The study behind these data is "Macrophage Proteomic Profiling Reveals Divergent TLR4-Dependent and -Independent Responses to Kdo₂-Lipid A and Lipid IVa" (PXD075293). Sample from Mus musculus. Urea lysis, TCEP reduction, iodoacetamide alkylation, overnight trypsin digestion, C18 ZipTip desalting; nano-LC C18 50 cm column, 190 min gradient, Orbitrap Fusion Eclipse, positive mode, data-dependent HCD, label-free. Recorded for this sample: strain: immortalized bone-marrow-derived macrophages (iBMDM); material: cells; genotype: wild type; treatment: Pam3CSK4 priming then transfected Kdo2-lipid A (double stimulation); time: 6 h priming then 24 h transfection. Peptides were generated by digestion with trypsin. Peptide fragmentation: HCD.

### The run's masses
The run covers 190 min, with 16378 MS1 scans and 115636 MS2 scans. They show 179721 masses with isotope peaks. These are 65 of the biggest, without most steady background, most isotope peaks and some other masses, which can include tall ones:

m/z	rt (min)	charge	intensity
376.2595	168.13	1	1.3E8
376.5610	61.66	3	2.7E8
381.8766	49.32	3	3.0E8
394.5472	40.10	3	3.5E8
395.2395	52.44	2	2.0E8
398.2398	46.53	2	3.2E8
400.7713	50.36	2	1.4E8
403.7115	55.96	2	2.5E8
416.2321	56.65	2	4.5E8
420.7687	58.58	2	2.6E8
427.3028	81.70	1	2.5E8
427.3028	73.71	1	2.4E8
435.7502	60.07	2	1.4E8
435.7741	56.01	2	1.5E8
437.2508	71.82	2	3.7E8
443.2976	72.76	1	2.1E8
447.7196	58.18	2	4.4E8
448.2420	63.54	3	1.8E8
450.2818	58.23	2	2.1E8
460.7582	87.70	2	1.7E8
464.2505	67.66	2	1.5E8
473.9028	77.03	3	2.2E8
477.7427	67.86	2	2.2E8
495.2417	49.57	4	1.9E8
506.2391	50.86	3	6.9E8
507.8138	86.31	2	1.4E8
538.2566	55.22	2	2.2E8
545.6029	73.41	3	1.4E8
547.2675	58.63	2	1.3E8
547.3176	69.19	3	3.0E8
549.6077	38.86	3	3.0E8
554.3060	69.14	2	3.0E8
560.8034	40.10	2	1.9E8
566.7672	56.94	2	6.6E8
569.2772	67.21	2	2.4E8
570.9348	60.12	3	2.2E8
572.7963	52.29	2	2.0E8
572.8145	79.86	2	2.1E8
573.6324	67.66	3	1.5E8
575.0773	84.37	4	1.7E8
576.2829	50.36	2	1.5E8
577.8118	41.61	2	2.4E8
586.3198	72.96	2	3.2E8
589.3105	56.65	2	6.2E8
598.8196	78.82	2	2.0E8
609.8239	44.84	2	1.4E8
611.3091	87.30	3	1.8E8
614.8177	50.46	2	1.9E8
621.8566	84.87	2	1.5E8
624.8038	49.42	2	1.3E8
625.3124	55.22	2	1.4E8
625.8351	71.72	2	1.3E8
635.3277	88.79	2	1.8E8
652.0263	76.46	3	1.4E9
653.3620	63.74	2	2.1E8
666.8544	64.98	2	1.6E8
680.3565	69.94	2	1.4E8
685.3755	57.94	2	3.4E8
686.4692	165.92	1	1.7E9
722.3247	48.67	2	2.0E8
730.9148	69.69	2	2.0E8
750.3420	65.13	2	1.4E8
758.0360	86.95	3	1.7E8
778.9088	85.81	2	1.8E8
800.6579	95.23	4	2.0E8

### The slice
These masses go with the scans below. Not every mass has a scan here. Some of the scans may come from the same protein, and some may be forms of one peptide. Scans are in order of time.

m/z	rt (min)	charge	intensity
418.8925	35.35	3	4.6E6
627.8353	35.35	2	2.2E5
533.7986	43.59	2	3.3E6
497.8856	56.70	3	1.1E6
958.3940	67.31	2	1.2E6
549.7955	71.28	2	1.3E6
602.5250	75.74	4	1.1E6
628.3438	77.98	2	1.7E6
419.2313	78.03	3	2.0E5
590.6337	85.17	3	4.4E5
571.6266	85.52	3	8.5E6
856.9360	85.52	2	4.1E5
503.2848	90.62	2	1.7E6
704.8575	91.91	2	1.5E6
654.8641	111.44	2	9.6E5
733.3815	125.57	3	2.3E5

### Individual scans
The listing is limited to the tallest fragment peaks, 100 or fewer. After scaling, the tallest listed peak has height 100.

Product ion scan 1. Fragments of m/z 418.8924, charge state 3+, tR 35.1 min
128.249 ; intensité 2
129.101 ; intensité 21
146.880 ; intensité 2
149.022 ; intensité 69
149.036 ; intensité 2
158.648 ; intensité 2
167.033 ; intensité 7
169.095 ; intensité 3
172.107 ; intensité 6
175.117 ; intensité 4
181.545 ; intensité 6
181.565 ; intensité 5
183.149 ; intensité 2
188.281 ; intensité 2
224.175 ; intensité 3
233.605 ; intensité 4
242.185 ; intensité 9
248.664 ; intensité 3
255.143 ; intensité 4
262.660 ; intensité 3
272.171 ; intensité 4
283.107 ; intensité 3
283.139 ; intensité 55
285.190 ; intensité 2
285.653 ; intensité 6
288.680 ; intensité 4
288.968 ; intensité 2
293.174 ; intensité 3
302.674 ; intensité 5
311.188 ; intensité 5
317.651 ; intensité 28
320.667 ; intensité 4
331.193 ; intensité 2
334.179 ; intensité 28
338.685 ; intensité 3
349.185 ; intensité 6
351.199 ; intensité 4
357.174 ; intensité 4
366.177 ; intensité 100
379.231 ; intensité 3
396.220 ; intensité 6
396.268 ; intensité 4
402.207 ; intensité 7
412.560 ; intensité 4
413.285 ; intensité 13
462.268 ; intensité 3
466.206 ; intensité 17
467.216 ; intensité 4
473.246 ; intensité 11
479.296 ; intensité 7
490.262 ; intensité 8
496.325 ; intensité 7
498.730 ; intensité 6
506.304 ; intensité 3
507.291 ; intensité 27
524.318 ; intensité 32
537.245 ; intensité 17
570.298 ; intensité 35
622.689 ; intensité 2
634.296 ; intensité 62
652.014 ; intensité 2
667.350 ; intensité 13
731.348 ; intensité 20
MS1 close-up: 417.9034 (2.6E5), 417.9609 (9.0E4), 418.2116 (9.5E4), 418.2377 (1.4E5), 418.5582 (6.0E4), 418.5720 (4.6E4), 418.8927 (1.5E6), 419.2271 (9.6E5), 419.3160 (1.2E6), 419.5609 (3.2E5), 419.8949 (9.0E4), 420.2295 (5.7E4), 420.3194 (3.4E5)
Explained peaks: 175.117: y1 +R; 466.206: y4 +SM(ox)G; 233.605: y4 2+; 537.245: y5 +A; 634.296: y6 +P; 317.651: y6 2+; 731.348: y7 +P; 366.177: y7 2+; 242.185: b2 +KL; 524.318: b5 +PGQ; 262.660: b5 2+; 311.188: b6 2+ +P; 402.207: y4-CH4SO; 473.246: y5-CH4SO; 570.298: y6-CH4SO; 285.653: y6-CH4SO 2+; 667.350: y7-CH4SO; 334.179: y7-CH4SO 2+; 357.174: y7-H2O 2+; 498.730: y10-NH3 2+; 224.175: b2-H2O; 379.231: b4-NH3; 506.304: b5-H2O; 507.291: b5-NH3; 302.674: b6-NH3 2+; 351.199: b7-NH3 2+; 496.325: a5; 169.095: internal-PA; 283.139: internal-PGQ; 396.220: internal-LPGQ
Possible identities:
1. KLPGQPPASM(ox)GR [99%]
Source protein: Rab GDP dissociation inhibitor beta (Gdi2, Q61598)

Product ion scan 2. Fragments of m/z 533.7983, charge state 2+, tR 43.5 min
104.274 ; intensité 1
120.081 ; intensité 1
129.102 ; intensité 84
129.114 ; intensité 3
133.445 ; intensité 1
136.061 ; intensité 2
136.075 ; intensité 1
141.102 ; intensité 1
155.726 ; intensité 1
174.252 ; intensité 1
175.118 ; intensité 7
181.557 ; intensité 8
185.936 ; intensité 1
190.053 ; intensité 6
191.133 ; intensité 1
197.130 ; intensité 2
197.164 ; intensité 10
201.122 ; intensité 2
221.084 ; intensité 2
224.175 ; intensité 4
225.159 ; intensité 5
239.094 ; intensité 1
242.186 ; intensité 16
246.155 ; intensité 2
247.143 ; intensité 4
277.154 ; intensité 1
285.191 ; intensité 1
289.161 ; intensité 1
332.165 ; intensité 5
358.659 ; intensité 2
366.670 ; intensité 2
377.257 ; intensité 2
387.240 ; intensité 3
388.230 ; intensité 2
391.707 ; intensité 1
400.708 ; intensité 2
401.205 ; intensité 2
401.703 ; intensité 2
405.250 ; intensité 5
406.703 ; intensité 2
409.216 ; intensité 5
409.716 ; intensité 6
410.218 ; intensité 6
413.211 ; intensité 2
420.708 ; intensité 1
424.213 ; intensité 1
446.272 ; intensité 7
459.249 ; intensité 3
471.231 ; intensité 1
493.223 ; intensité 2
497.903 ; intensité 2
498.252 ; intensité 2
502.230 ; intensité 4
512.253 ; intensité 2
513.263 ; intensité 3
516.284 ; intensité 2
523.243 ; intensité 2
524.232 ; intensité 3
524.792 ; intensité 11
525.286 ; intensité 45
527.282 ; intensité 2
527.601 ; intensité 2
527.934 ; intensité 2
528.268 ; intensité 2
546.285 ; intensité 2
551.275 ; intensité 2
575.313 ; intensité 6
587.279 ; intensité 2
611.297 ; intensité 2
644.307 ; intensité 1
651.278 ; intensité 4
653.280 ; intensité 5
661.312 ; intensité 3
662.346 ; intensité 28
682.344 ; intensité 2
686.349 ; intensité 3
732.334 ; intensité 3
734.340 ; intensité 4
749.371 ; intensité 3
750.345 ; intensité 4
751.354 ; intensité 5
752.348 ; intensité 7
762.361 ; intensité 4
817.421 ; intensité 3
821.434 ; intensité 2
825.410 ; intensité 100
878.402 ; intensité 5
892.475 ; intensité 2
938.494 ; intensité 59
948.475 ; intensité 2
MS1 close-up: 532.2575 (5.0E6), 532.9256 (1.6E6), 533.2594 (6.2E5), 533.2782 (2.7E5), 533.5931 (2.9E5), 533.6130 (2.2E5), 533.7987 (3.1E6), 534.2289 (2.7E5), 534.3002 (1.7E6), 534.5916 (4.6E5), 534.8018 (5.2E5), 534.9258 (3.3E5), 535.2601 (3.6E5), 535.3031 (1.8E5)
Explained peaks: 175.118: y1 +R; 246.155: y2 +A; 446.272: y4 +SL; 575.313: y5 +E; 662.346: y6 +S; 825.410: y7 +Y; 413.211: y7 2+; 938.494: y8 +L; 242.186: b2 +KL; 405.250: b3 +Y; 821.434: b7; 892.475: b8 +A; 224.175: b2-H2O; 225.159: b2-NH3; 387.240: b3-H2O; 377.257: a3; 524.792: parent-H2O 2+; 525.286: parent-NH3 2+; 201.122: internal-SL; 277.154: internal-LY; 401.205: internal-ESLA; 129.114: R immonium; 136.075: Y immonium
Possible identities:
1. KLYSESLAR [99%]
Source protein: Rab GDP dissociation inhibitor beta (Gdi2, Q61598) (or a close relative)

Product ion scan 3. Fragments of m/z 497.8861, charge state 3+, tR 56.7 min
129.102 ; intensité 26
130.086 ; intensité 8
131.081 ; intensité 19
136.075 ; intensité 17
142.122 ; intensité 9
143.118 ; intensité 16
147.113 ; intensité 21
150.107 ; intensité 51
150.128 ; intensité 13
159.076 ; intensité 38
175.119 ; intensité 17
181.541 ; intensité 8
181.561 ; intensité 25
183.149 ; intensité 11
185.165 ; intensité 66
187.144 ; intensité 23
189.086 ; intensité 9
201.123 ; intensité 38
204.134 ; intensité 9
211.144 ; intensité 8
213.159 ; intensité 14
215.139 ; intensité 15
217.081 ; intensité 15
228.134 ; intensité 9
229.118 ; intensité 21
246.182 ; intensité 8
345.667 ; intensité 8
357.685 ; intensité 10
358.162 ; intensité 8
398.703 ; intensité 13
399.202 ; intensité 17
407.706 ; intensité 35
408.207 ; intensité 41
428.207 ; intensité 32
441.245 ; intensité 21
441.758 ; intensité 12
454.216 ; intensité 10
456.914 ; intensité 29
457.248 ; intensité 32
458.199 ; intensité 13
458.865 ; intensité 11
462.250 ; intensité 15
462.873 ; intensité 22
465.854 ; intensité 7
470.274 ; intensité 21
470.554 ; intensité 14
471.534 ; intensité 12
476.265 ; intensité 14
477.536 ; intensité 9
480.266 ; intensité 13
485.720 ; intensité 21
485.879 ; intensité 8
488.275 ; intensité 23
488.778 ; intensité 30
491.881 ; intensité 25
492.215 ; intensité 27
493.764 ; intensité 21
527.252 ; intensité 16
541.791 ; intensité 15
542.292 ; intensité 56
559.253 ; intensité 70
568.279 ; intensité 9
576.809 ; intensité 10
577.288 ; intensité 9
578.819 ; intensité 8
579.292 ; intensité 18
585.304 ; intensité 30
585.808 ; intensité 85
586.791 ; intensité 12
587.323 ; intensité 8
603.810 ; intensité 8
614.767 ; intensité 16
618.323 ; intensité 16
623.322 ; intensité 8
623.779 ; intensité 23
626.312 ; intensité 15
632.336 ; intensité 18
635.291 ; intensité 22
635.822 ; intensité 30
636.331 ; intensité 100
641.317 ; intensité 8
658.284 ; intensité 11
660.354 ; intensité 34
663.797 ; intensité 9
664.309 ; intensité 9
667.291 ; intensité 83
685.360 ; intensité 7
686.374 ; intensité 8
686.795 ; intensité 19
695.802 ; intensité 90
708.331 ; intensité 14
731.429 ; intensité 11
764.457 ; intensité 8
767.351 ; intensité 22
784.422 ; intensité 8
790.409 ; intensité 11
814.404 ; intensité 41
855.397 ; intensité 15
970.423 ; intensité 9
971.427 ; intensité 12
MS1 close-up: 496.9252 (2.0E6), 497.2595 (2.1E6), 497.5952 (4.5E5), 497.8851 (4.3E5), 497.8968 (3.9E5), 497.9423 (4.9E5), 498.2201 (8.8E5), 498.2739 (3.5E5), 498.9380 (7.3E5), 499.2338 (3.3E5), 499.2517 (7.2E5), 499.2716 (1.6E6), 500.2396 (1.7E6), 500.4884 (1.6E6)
Explained peaks: 175.119: y1 +R; 579.292: y4 +EM(ox)K; 708.331: y5 +E; 855.397: y6 +F; 428.207: y6 2+; 970.423: y7 +D; 485.720: y7 2+; 559.253: y8 2+ +F; 623.779: y9 2+ +E; 667.291: y10 2+ +S; 695.802: y11 2+ +G; 159.076: b2 +TG; 345.667: y5-H2O 2+; 527.252: y8-CH4SO 2+; 614.767: y9-H2O 2+; 635.291: y10-CH4SO 2+; 658.284: y10-H2O 2+; 663.797: y11-CH4SO 2+; 686.795: y11-H2O 2+; 131.081: a2; 491.881: parent-H2O 3+; 492.215: parent-NH3 3+
Possible identities:
1. TGSEFDFEEM(ox)KR [99%]
Source protein: Rab GDP dissociation inhibitor beta (Gdi2, Q61598)

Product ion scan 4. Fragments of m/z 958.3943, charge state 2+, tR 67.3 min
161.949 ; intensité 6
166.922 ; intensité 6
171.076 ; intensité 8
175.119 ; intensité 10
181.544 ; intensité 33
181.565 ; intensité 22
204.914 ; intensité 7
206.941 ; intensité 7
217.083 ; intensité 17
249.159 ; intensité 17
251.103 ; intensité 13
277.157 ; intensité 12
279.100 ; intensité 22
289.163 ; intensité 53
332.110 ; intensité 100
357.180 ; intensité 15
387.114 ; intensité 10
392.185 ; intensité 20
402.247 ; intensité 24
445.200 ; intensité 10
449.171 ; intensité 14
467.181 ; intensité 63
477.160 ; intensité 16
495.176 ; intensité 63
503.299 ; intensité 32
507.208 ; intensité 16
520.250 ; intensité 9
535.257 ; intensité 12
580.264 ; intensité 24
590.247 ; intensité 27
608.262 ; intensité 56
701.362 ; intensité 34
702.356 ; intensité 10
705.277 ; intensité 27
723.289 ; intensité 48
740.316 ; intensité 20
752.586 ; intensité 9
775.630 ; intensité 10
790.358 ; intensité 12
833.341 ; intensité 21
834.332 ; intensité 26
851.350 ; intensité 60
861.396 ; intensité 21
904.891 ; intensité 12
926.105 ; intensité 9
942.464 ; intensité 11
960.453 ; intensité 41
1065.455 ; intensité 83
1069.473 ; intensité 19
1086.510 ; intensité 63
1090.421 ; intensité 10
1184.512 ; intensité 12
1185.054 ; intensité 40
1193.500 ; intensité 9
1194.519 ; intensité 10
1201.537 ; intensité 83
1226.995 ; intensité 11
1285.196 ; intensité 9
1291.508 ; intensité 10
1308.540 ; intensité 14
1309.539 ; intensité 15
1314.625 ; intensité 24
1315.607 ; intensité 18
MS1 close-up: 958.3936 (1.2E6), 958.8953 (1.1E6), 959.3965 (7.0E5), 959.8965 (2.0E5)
Explained peaks: 175.119: y1 +R; 289.163: y2 +N; 402.247: y3 +I; 503.299: y4 +T; 1065.455: y8; 1193.500: y9 +Q; 1308.540: y10 +D; 217.083: b2 +TD; 332.110: b3 +D; 495.176: b4 +Y; 608.262: b5 +L; 723.289: b6 +D; 851.350: b7 +Q; 1291.508: y10-NH3; 477.160: b4-H2O; 590.247: b5-H2O; 705.277: b6-H2O; 833.341: b7-H2O; 834.332: b7-NH3; 467.181: a4; 580.264: a5; 249.159: internal-YL-CO; 251.103: internal-DY-CO; 277.157: internal-YL; 279.100: internal-DY; 357.180: internal-LDQ; 392.185: internal-DYL; 507.208: internal-DDYL; 1309.539: y10 M+1
Possible identities:
1. TDDYLDQP(ox)C(cam)C(cam)ETINR [70%]
Source protein: Rab GDP dissociation inhibitor beta (Gdi2, Q61598), if the peptide is right

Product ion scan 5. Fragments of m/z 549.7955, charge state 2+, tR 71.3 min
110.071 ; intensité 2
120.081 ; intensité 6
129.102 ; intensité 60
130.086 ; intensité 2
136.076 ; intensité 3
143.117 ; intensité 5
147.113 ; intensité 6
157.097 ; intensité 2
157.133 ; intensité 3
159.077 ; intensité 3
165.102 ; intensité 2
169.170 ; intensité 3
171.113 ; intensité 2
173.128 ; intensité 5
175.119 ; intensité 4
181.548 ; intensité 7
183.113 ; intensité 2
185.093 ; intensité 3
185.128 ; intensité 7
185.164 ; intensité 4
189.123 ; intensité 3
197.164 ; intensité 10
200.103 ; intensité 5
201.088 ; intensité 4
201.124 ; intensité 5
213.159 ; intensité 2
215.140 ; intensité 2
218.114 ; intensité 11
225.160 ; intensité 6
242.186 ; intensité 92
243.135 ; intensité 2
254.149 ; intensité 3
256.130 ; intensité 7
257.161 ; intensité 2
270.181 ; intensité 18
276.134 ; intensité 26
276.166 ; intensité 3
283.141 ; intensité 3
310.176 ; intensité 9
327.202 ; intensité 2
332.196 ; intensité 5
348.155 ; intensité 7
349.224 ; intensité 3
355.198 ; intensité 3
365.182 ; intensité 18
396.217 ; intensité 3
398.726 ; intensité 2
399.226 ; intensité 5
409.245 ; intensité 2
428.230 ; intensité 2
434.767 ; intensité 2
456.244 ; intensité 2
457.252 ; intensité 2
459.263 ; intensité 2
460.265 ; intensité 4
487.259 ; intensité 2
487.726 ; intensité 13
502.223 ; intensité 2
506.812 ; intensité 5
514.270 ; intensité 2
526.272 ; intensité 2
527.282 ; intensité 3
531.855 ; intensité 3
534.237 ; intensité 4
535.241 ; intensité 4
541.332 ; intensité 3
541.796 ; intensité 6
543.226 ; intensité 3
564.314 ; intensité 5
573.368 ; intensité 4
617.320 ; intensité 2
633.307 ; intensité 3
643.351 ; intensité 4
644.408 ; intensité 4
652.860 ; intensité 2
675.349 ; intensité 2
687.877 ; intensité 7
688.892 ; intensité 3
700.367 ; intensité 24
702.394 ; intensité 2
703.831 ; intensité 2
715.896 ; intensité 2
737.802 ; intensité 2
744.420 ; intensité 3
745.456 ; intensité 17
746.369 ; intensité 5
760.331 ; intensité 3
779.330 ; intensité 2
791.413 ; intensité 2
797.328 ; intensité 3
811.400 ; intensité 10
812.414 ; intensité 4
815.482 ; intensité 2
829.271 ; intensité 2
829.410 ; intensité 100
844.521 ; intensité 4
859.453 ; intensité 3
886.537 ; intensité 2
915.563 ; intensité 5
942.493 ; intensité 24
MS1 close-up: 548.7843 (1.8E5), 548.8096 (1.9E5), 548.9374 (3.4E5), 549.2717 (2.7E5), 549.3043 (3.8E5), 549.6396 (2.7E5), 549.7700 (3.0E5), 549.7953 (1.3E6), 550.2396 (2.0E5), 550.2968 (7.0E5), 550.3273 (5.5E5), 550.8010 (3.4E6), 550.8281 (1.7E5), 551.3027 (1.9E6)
Explained peaks: 147.113: y1 +K; 310.176: y2 +Y; 409.245: y3 +V; 643.351: y5 +SF; 700.367: y6 +G; 829.410: y7 +E; 942.493: y8 +I; 157.097: b1 +(cam)-V; 270.181: b2 +I; 399.226: b3 +E; 456.244: b4 +G; 130.086: y1-NH3; 811.400: y7-H2O; 129.102: a1; 242.186: a2; 215.140: internal-IE-CO; 243.135: internal-IE; 120.081: F immonium; 136.076: Y immonium
Possible identities:
1. (cam)-VIEGSFVYK [85%]
Source protein: Rab GDP dissociation inhibitor beta (Gdi2, Q61598)

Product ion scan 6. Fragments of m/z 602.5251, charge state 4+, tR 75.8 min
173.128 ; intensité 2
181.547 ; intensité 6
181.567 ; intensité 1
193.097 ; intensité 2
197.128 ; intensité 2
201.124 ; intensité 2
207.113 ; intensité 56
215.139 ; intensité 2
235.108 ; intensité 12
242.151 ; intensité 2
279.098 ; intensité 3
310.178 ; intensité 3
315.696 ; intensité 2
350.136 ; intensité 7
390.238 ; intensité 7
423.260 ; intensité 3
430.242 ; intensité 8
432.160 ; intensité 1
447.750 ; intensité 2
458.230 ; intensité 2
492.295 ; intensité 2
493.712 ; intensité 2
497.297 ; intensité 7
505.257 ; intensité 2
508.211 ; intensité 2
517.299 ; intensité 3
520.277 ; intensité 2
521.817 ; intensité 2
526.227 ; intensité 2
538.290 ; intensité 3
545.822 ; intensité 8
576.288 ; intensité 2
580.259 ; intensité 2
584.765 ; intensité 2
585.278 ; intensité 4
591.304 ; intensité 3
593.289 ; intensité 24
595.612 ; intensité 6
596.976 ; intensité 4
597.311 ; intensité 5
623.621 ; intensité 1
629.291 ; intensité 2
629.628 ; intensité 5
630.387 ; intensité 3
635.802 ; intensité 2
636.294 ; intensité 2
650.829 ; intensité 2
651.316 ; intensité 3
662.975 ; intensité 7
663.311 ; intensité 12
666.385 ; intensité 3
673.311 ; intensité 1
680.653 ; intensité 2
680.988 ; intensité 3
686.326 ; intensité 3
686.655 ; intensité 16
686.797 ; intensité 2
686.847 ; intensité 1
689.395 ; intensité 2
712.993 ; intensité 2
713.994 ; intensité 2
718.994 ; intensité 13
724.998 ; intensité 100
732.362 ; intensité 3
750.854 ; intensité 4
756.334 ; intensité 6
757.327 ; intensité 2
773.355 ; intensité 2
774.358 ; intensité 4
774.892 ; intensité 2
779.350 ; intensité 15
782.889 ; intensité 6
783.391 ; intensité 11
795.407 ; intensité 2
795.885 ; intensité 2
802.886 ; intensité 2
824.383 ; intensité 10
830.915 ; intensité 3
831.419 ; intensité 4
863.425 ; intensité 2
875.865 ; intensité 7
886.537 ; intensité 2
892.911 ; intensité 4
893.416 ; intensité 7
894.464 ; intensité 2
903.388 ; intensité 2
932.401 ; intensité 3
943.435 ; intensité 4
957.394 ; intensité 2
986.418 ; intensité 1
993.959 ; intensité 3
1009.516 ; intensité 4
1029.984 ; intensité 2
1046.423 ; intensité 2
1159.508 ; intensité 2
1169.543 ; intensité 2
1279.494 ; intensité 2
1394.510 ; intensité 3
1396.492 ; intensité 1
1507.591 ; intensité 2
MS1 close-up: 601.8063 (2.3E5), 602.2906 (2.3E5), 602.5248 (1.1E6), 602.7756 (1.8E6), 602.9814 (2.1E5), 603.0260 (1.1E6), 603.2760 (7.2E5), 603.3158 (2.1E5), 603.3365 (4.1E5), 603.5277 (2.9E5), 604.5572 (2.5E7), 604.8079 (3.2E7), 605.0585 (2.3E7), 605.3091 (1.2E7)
Explained peaks: 310.178: y2 +YK; 423.260: y3 +I; 538.290: y4 +D; 666.385: y5 +K; 390.238: y6 2+ +I; 447.750: y7 2+ +D; 1009.516: y8 +D; 505.257: y8 2+; 1169.543: y9 +C(cam); 585.278: y9 2+; 635.802: y10 2+ +T; 686.326: y11 2+ +T; 750.854: y12 2+ +E; 824.383: y13 2+ +F; 892.911: y14 2+ +H; 595.612: y14 3+; 943.435: y15 2+ +T; 629.291: y15 3+; 993.959: y16 2+ +T; 662.975: y16 3+; 686.655: y17 3+ +A; 724.998: y18 3+ +D; 779.350: y19 3+ +Y; 584.765: y19 4+; 235.108: b2 +AY; 350.136: b3 +D; 520.277: y4-H2O; 1159.508: y19-H2O 2+; 207.113: a2; 279.098: internal-YD; 663.311: y16 3+ M+1; 893.416: y14 2+ M+1
Possible identities:
1. AYDATTHFETTC(cam)DDIKDIYK [99%]
Source protein: Rab GDP dissociation inhibitor beta (Gdi2, Q61598)

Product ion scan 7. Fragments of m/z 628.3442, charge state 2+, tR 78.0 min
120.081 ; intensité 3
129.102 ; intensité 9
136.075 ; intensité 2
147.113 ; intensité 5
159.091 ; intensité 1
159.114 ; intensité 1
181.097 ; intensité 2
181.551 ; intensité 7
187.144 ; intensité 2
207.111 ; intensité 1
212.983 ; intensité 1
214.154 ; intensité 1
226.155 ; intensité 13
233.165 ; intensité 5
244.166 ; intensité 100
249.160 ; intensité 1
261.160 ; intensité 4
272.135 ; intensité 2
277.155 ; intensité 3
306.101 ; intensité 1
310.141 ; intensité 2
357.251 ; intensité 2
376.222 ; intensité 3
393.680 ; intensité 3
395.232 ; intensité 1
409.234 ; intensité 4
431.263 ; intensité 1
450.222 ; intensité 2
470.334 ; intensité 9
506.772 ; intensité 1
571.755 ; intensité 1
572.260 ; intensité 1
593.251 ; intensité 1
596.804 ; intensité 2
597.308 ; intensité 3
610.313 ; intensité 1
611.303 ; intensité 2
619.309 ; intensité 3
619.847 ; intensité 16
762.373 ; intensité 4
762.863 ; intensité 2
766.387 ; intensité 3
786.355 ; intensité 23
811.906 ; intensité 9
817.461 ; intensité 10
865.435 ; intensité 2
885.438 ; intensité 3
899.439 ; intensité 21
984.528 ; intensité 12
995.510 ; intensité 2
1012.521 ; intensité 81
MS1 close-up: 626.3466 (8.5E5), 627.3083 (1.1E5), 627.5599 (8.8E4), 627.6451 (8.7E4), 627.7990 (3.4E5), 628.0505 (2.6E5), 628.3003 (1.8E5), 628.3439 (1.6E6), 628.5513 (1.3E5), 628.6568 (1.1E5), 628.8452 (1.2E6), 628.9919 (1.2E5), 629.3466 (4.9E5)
Explained peaks: 147.113: y1 +K; 244.166: y2 +P; 357.251: y3 +I; 470.334: y4 +L; 272.135: b2 +RD; 572.260: b4 +WN; 786.355: b6 +VD; 393.680: b6 2+; 899.439: b7 +L; 450.222: b7 2+; 1012.521: b8 +I; 129.102: y1-H2O; 226.155: y2-H2O; 984.528: a8; 159.091: W immonium
Possible identities:
1. RDWNVDLIPK [99%]
Source protein: Rab GDP dissociation inhibitor beta (Gdi2, Q61598) (or a close relative)

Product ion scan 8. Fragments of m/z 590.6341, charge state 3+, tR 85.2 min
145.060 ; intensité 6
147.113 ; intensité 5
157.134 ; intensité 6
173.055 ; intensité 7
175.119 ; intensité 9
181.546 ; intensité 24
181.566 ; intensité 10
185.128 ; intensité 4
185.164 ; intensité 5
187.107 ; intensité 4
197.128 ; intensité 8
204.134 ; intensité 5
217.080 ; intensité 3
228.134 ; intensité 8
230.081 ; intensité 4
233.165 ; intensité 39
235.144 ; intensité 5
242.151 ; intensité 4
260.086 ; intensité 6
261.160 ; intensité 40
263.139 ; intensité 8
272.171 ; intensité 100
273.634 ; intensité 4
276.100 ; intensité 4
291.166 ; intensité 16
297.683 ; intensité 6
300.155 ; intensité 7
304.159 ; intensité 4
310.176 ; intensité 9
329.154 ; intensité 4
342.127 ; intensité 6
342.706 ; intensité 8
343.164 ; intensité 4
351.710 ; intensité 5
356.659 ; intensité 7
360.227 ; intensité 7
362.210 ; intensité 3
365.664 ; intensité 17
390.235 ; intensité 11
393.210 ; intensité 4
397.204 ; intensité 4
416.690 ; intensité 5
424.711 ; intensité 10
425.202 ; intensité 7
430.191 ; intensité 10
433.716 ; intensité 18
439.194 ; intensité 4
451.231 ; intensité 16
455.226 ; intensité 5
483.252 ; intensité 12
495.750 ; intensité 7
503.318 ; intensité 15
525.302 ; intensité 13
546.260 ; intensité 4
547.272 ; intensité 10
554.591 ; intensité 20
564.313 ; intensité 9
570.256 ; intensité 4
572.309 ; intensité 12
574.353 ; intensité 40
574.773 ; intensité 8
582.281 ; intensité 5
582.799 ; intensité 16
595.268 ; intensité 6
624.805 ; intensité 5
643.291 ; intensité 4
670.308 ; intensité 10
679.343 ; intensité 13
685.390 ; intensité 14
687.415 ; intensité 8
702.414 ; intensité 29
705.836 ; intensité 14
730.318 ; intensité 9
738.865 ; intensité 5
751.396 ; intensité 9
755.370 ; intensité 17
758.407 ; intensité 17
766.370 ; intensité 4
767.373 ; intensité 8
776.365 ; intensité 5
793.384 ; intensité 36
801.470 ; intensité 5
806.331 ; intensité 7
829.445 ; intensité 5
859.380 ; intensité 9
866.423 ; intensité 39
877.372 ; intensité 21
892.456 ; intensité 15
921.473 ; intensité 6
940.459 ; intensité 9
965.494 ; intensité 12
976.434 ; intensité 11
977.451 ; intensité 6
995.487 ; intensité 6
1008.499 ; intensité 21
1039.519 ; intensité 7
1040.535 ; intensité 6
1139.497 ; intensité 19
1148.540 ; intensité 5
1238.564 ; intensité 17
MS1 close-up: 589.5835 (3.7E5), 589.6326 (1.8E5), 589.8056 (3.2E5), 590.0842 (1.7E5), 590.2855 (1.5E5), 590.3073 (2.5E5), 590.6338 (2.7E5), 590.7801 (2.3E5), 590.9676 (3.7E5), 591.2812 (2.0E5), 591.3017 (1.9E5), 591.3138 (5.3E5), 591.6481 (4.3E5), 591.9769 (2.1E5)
Explained peaks: 175.119: y1 +R; 272.171: y2 +P; 572.309: y4 +K(cam)D; 1148.540: y9; 574.773: y9 2+; 705.836: y11 2+ +YV; 755.370: y12 2+ +V; 261.160: b2 +FL; 360.227: b3 +V; 233.165: a2; 362.210: internal-VYV; 430.191: internal-DEK(cam)
Possible identities:
1. FLVYVANFDEK(cam)DPR [25%]
2. FLVYVANFDEKD(cam)PR [10%]
Source protein: Rab GDP dissociation inhibitor beta (Gdi2, Q61598), if the peptide is right

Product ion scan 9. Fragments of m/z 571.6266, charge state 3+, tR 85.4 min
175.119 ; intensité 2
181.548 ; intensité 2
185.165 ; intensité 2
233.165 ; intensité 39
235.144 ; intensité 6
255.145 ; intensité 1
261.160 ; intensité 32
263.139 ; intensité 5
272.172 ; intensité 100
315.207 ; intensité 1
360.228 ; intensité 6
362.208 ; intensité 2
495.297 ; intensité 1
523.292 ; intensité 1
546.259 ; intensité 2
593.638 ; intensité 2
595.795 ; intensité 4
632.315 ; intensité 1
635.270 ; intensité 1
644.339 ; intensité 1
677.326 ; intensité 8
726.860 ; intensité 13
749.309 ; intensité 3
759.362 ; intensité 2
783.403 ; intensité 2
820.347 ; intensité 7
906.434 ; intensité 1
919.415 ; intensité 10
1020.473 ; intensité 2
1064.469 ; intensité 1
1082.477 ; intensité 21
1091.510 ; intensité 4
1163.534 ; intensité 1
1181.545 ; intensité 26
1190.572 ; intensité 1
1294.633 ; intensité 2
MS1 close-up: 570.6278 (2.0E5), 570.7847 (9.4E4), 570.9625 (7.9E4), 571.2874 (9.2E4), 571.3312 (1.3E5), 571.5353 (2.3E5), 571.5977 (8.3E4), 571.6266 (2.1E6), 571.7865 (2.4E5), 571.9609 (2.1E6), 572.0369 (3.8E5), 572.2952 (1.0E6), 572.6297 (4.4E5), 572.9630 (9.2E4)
Explained peaks: 175.119: y1 +R; 272.172: y2 +P; 644.339: y5 +EKD; 759.362: y6 +D; 906.434: y7 +F; 1020.473: y8 +N; 1091.510: y9 +A; 546.259: y9 2+; 1190.572: y10 +V; 595.795: y10 2+; 677.326: y11 2+ +Y; 726.860: y12 2+ +V; 783.403: y13 2+ +L; 261.160: b2 +FL; 360.228: b3 +V; 523.292: b4 +Y; 255.145: y2-NH3; 1181.545: b10-NH3; 233.165: a2; 495.297: a4; 235.144: internal-VY-CO; 263.139: internal-VY; 362.208: internal-VYV
Possible identities:
1. FLVYVANFDEKDPR [99%]
Source protein: Rab GDP dissociation inhibitor beta (Gdi2, Q61598)

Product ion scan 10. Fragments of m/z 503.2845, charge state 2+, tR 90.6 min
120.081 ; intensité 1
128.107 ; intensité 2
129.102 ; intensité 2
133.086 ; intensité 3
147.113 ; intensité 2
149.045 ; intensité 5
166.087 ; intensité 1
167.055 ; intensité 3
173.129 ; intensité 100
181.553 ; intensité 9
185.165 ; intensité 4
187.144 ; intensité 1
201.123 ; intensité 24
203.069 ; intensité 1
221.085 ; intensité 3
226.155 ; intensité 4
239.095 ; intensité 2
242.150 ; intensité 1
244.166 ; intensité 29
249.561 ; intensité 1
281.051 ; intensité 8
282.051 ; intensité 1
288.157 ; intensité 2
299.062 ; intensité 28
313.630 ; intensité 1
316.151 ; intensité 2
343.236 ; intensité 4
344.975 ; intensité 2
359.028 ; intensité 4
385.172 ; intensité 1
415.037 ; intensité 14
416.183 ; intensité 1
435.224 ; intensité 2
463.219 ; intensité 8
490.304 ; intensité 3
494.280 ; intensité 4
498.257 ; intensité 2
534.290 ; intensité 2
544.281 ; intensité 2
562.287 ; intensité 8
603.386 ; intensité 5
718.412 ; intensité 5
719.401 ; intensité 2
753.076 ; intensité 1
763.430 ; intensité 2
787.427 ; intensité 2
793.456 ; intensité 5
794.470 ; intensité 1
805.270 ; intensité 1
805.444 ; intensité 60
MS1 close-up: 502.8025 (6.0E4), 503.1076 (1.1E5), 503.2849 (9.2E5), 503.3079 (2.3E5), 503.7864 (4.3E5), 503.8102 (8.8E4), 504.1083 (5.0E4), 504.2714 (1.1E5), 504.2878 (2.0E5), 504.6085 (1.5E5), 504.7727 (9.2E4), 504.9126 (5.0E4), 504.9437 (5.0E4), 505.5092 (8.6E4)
Explained peaks: 147.113: y1 +K; 244.166: y2 +P; 343.236: y3 +V; 490.304: y4 +F; 603.386: y5 +L; 718.412: y6 +D; 805.444: y7 +S; 201.123: b2 +SI; 288.157: b3 +S; 129.102: y1-H2O; 226.155: y2-H2O; 787.427: y7-H2O; 385.172: b4-H2O; 498.257: b5-H2O; 173.129: a2; 494.280: parent-H2O 2+; 316.151: internal-ISD; 463.219: internal-SDLF; 120.081: F immonium
Possible identities:
1. SISDLFVPK [99%]
Source protein: Rab GDP dissociation inhibitor beta (Gdi2, Q61598)

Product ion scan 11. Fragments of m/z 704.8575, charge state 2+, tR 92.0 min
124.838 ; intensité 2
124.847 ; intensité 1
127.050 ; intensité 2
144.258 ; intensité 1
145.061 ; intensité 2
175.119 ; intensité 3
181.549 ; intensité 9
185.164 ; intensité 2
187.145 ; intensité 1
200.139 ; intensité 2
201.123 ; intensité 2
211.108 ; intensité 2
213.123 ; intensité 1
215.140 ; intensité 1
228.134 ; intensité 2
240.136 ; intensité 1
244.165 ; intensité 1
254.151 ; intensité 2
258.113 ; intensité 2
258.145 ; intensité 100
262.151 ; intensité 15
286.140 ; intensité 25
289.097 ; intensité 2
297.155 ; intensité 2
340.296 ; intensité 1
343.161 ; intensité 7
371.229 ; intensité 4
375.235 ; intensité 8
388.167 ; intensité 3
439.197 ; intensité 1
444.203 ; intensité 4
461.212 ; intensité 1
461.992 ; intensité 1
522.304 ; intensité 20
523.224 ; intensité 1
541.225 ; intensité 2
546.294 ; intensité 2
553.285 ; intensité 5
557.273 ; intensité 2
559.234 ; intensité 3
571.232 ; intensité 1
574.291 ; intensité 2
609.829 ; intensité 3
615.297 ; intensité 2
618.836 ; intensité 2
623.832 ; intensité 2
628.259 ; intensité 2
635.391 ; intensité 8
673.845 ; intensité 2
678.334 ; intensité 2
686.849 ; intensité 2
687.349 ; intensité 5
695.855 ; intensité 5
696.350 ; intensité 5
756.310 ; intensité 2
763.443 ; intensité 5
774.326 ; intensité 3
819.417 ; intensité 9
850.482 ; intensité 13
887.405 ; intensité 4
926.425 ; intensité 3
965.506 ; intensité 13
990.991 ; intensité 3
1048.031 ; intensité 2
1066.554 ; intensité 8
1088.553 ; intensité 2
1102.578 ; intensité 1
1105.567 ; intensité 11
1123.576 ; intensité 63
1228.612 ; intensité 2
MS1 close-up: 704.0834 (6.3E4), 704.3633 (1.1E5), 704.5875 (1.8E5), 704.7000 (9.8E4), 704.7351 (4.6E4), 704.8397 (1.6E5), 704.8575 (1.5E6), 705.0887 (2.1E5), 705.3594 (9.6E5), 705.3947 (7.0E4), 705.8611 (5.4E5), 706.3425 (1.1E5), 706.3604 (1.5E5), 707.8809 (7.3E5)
Explained peaks: 175.119: y1 +R; 262.151: y2 +S; 375.235: y3 +I; 522.304: y4 +F; 635.391: y5 +I; 763.443: y6 +Q; 850.482: y7 +S; 965.506: y8 +D; 1066.554: y9 +T; 1123.576: y10 +G; 618.836: y11 2+ +L; 286.140: b2 +(cam)-DL; 343.161: b3 +G; 559.234: b5 +TD; 774.326: b7 +SQ; 887.405: b8 +I; 1105.567: y10-H2O; 553.285: y10-H2O 2+; 609.829: y11-H2O 2+; 541.225: b5-H2O; 628.259: b6-H2O; 756.310: b7-H2O; 145.061: a1; 258.145: a2; 695.855: parent-H2O 2+; 696.350: parent-NH3 2+; 201.123: internal-IS
Possible identities:
1. (cam)-DLGTDSQIFISR [50%]
2. D(cam)LGTDSQIFISR [35%]
Source protein: Rab GDP dissociation inhibitor beta (Gdi2, Q61598)

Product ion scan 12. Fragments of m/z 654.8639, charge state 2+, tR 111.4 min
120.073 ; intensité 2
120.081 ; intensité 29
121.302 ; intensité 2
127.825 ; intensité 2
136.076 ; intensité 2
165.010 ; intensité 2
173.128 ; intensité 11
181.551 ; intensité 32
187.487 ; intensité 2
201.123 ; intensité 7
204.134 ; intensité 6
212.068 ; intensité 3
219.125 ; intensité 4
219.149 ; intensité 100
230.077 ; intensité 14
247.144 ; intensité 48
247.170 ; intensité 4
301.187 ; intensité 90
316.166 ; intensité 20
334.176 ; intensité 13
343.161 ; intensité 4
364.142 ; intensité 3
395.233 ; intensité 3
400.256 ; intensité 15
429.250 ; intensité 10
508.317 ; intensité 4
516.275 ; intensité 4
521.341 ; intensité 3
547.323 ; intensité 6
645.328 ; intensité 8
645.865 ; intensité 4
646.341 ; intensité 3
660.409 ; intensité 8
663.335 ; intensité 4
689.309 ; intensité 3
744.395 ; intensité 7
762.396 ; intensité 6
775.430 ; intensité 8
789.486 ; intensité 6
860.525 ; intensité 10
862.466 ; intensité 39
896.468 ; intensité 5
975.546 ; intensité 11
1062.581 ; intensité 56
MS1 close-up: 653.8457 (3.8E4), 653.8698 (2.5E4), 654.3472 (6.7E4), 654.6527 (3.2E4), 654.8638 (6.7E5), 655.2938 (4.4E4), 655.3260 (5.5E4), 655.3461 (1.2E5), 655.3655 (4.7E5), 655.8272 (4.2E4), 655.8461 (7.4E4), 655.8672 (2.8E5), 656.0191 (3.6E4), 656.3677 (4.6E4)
Explained peaks: none
Possible identities: no reliable match

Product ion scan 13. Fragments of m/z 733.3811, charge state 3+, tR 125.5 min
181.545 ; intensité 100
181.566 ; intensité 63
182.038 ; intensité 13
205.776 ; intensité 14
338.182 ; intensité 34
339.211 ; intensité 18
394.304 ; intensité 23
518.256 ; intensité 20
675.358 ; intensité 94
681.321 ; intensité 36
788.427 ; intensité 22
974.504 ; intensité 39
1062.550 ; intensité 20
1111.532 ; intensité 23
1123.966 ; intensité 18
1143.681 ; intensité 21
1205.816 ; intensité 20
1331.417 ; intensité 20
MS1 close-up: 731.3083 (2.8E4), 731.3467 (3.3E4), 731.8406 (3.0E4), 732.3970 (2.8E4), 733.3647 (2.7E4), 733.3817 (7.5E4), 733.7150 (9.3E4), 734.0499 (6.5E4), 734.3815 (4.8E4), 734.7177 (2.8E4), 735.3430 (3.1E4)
Explained peaks: 675.358: y6; 338.182: y6 2+; 788.427: y7 +L; 974.504: y9 +GE; 518.256: b4; 681.321: b5 +Y; 1111.532: b9
Possible identities:
1. (cam)-SPYLYPLYGLGELPQGFAR [40%]
Source protein: Rab GDP dissociation inhibitor beta (Gdi2, Q61598) (or a close relative), if the peptide is right

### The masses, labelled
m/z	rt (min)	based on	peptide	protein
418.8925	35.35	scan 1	KLPGQPPASM(ox)GR	Gdi2
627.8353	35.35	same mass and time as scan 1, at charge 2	KLPGQPPASM(ox)GR	Gdi2
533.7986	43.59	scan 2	KLYSESLAR	Gdi2 (or a close relative)
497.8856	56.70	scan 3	TGSEFDFEEM(ox)KR	Gdi2
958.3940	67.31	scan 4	TDDYLDQP(ox)C(cam)C(cam)ETINR (uncertain)	Gdi2, if the peptide is right
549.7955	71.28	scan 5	(cam)-VIEGSFVYK	Gdi2
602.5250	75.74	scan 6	AYDATTHFETTC(cam)DDIKDIYK	Gdi2
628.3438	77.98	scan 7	RDWNVDLIPK	Gdi2 (or a close relative)
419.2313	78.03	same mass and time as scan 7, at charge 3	RDWNVDLIPK	Gdi2 (or a close relative)
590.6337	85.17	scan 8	FLVYVANFDEK(cam)DPR (only a guess)	Gdi2, if the peptide is right
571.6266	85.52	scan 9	FLVYVANFDEKDPR	Gdi2
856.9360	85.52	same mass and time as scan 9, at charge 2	FLVYVANFDEKDPR	Gdi2
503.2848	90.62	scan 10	SISDLFVPK	Gdi2
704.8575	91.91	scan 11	(cam)-DLGTDSQIFISR (site uncertain)	Gdi2
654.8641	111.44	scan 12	unassigned	-
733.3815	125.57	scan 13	(cam)-SPYLYPLYGLGELPQGFAR (only a guess)	Gdi2 (or a close relative), if the peptide is right

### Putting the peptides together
- Scans 1, 2, 3, 5, 6, 7, 9, 10 and 11: 9 peptides of Rab GDP dissociation inhibitor beta (Gdi2, Q61598). These scans cover residues 57-68, 70-79, 104-112, 143-156, 210-218, 382-422 and 425-436 of its 445 residues. 2 of the peptides could also come from a close relative. Scans 4, 8 and 13 may belong here too.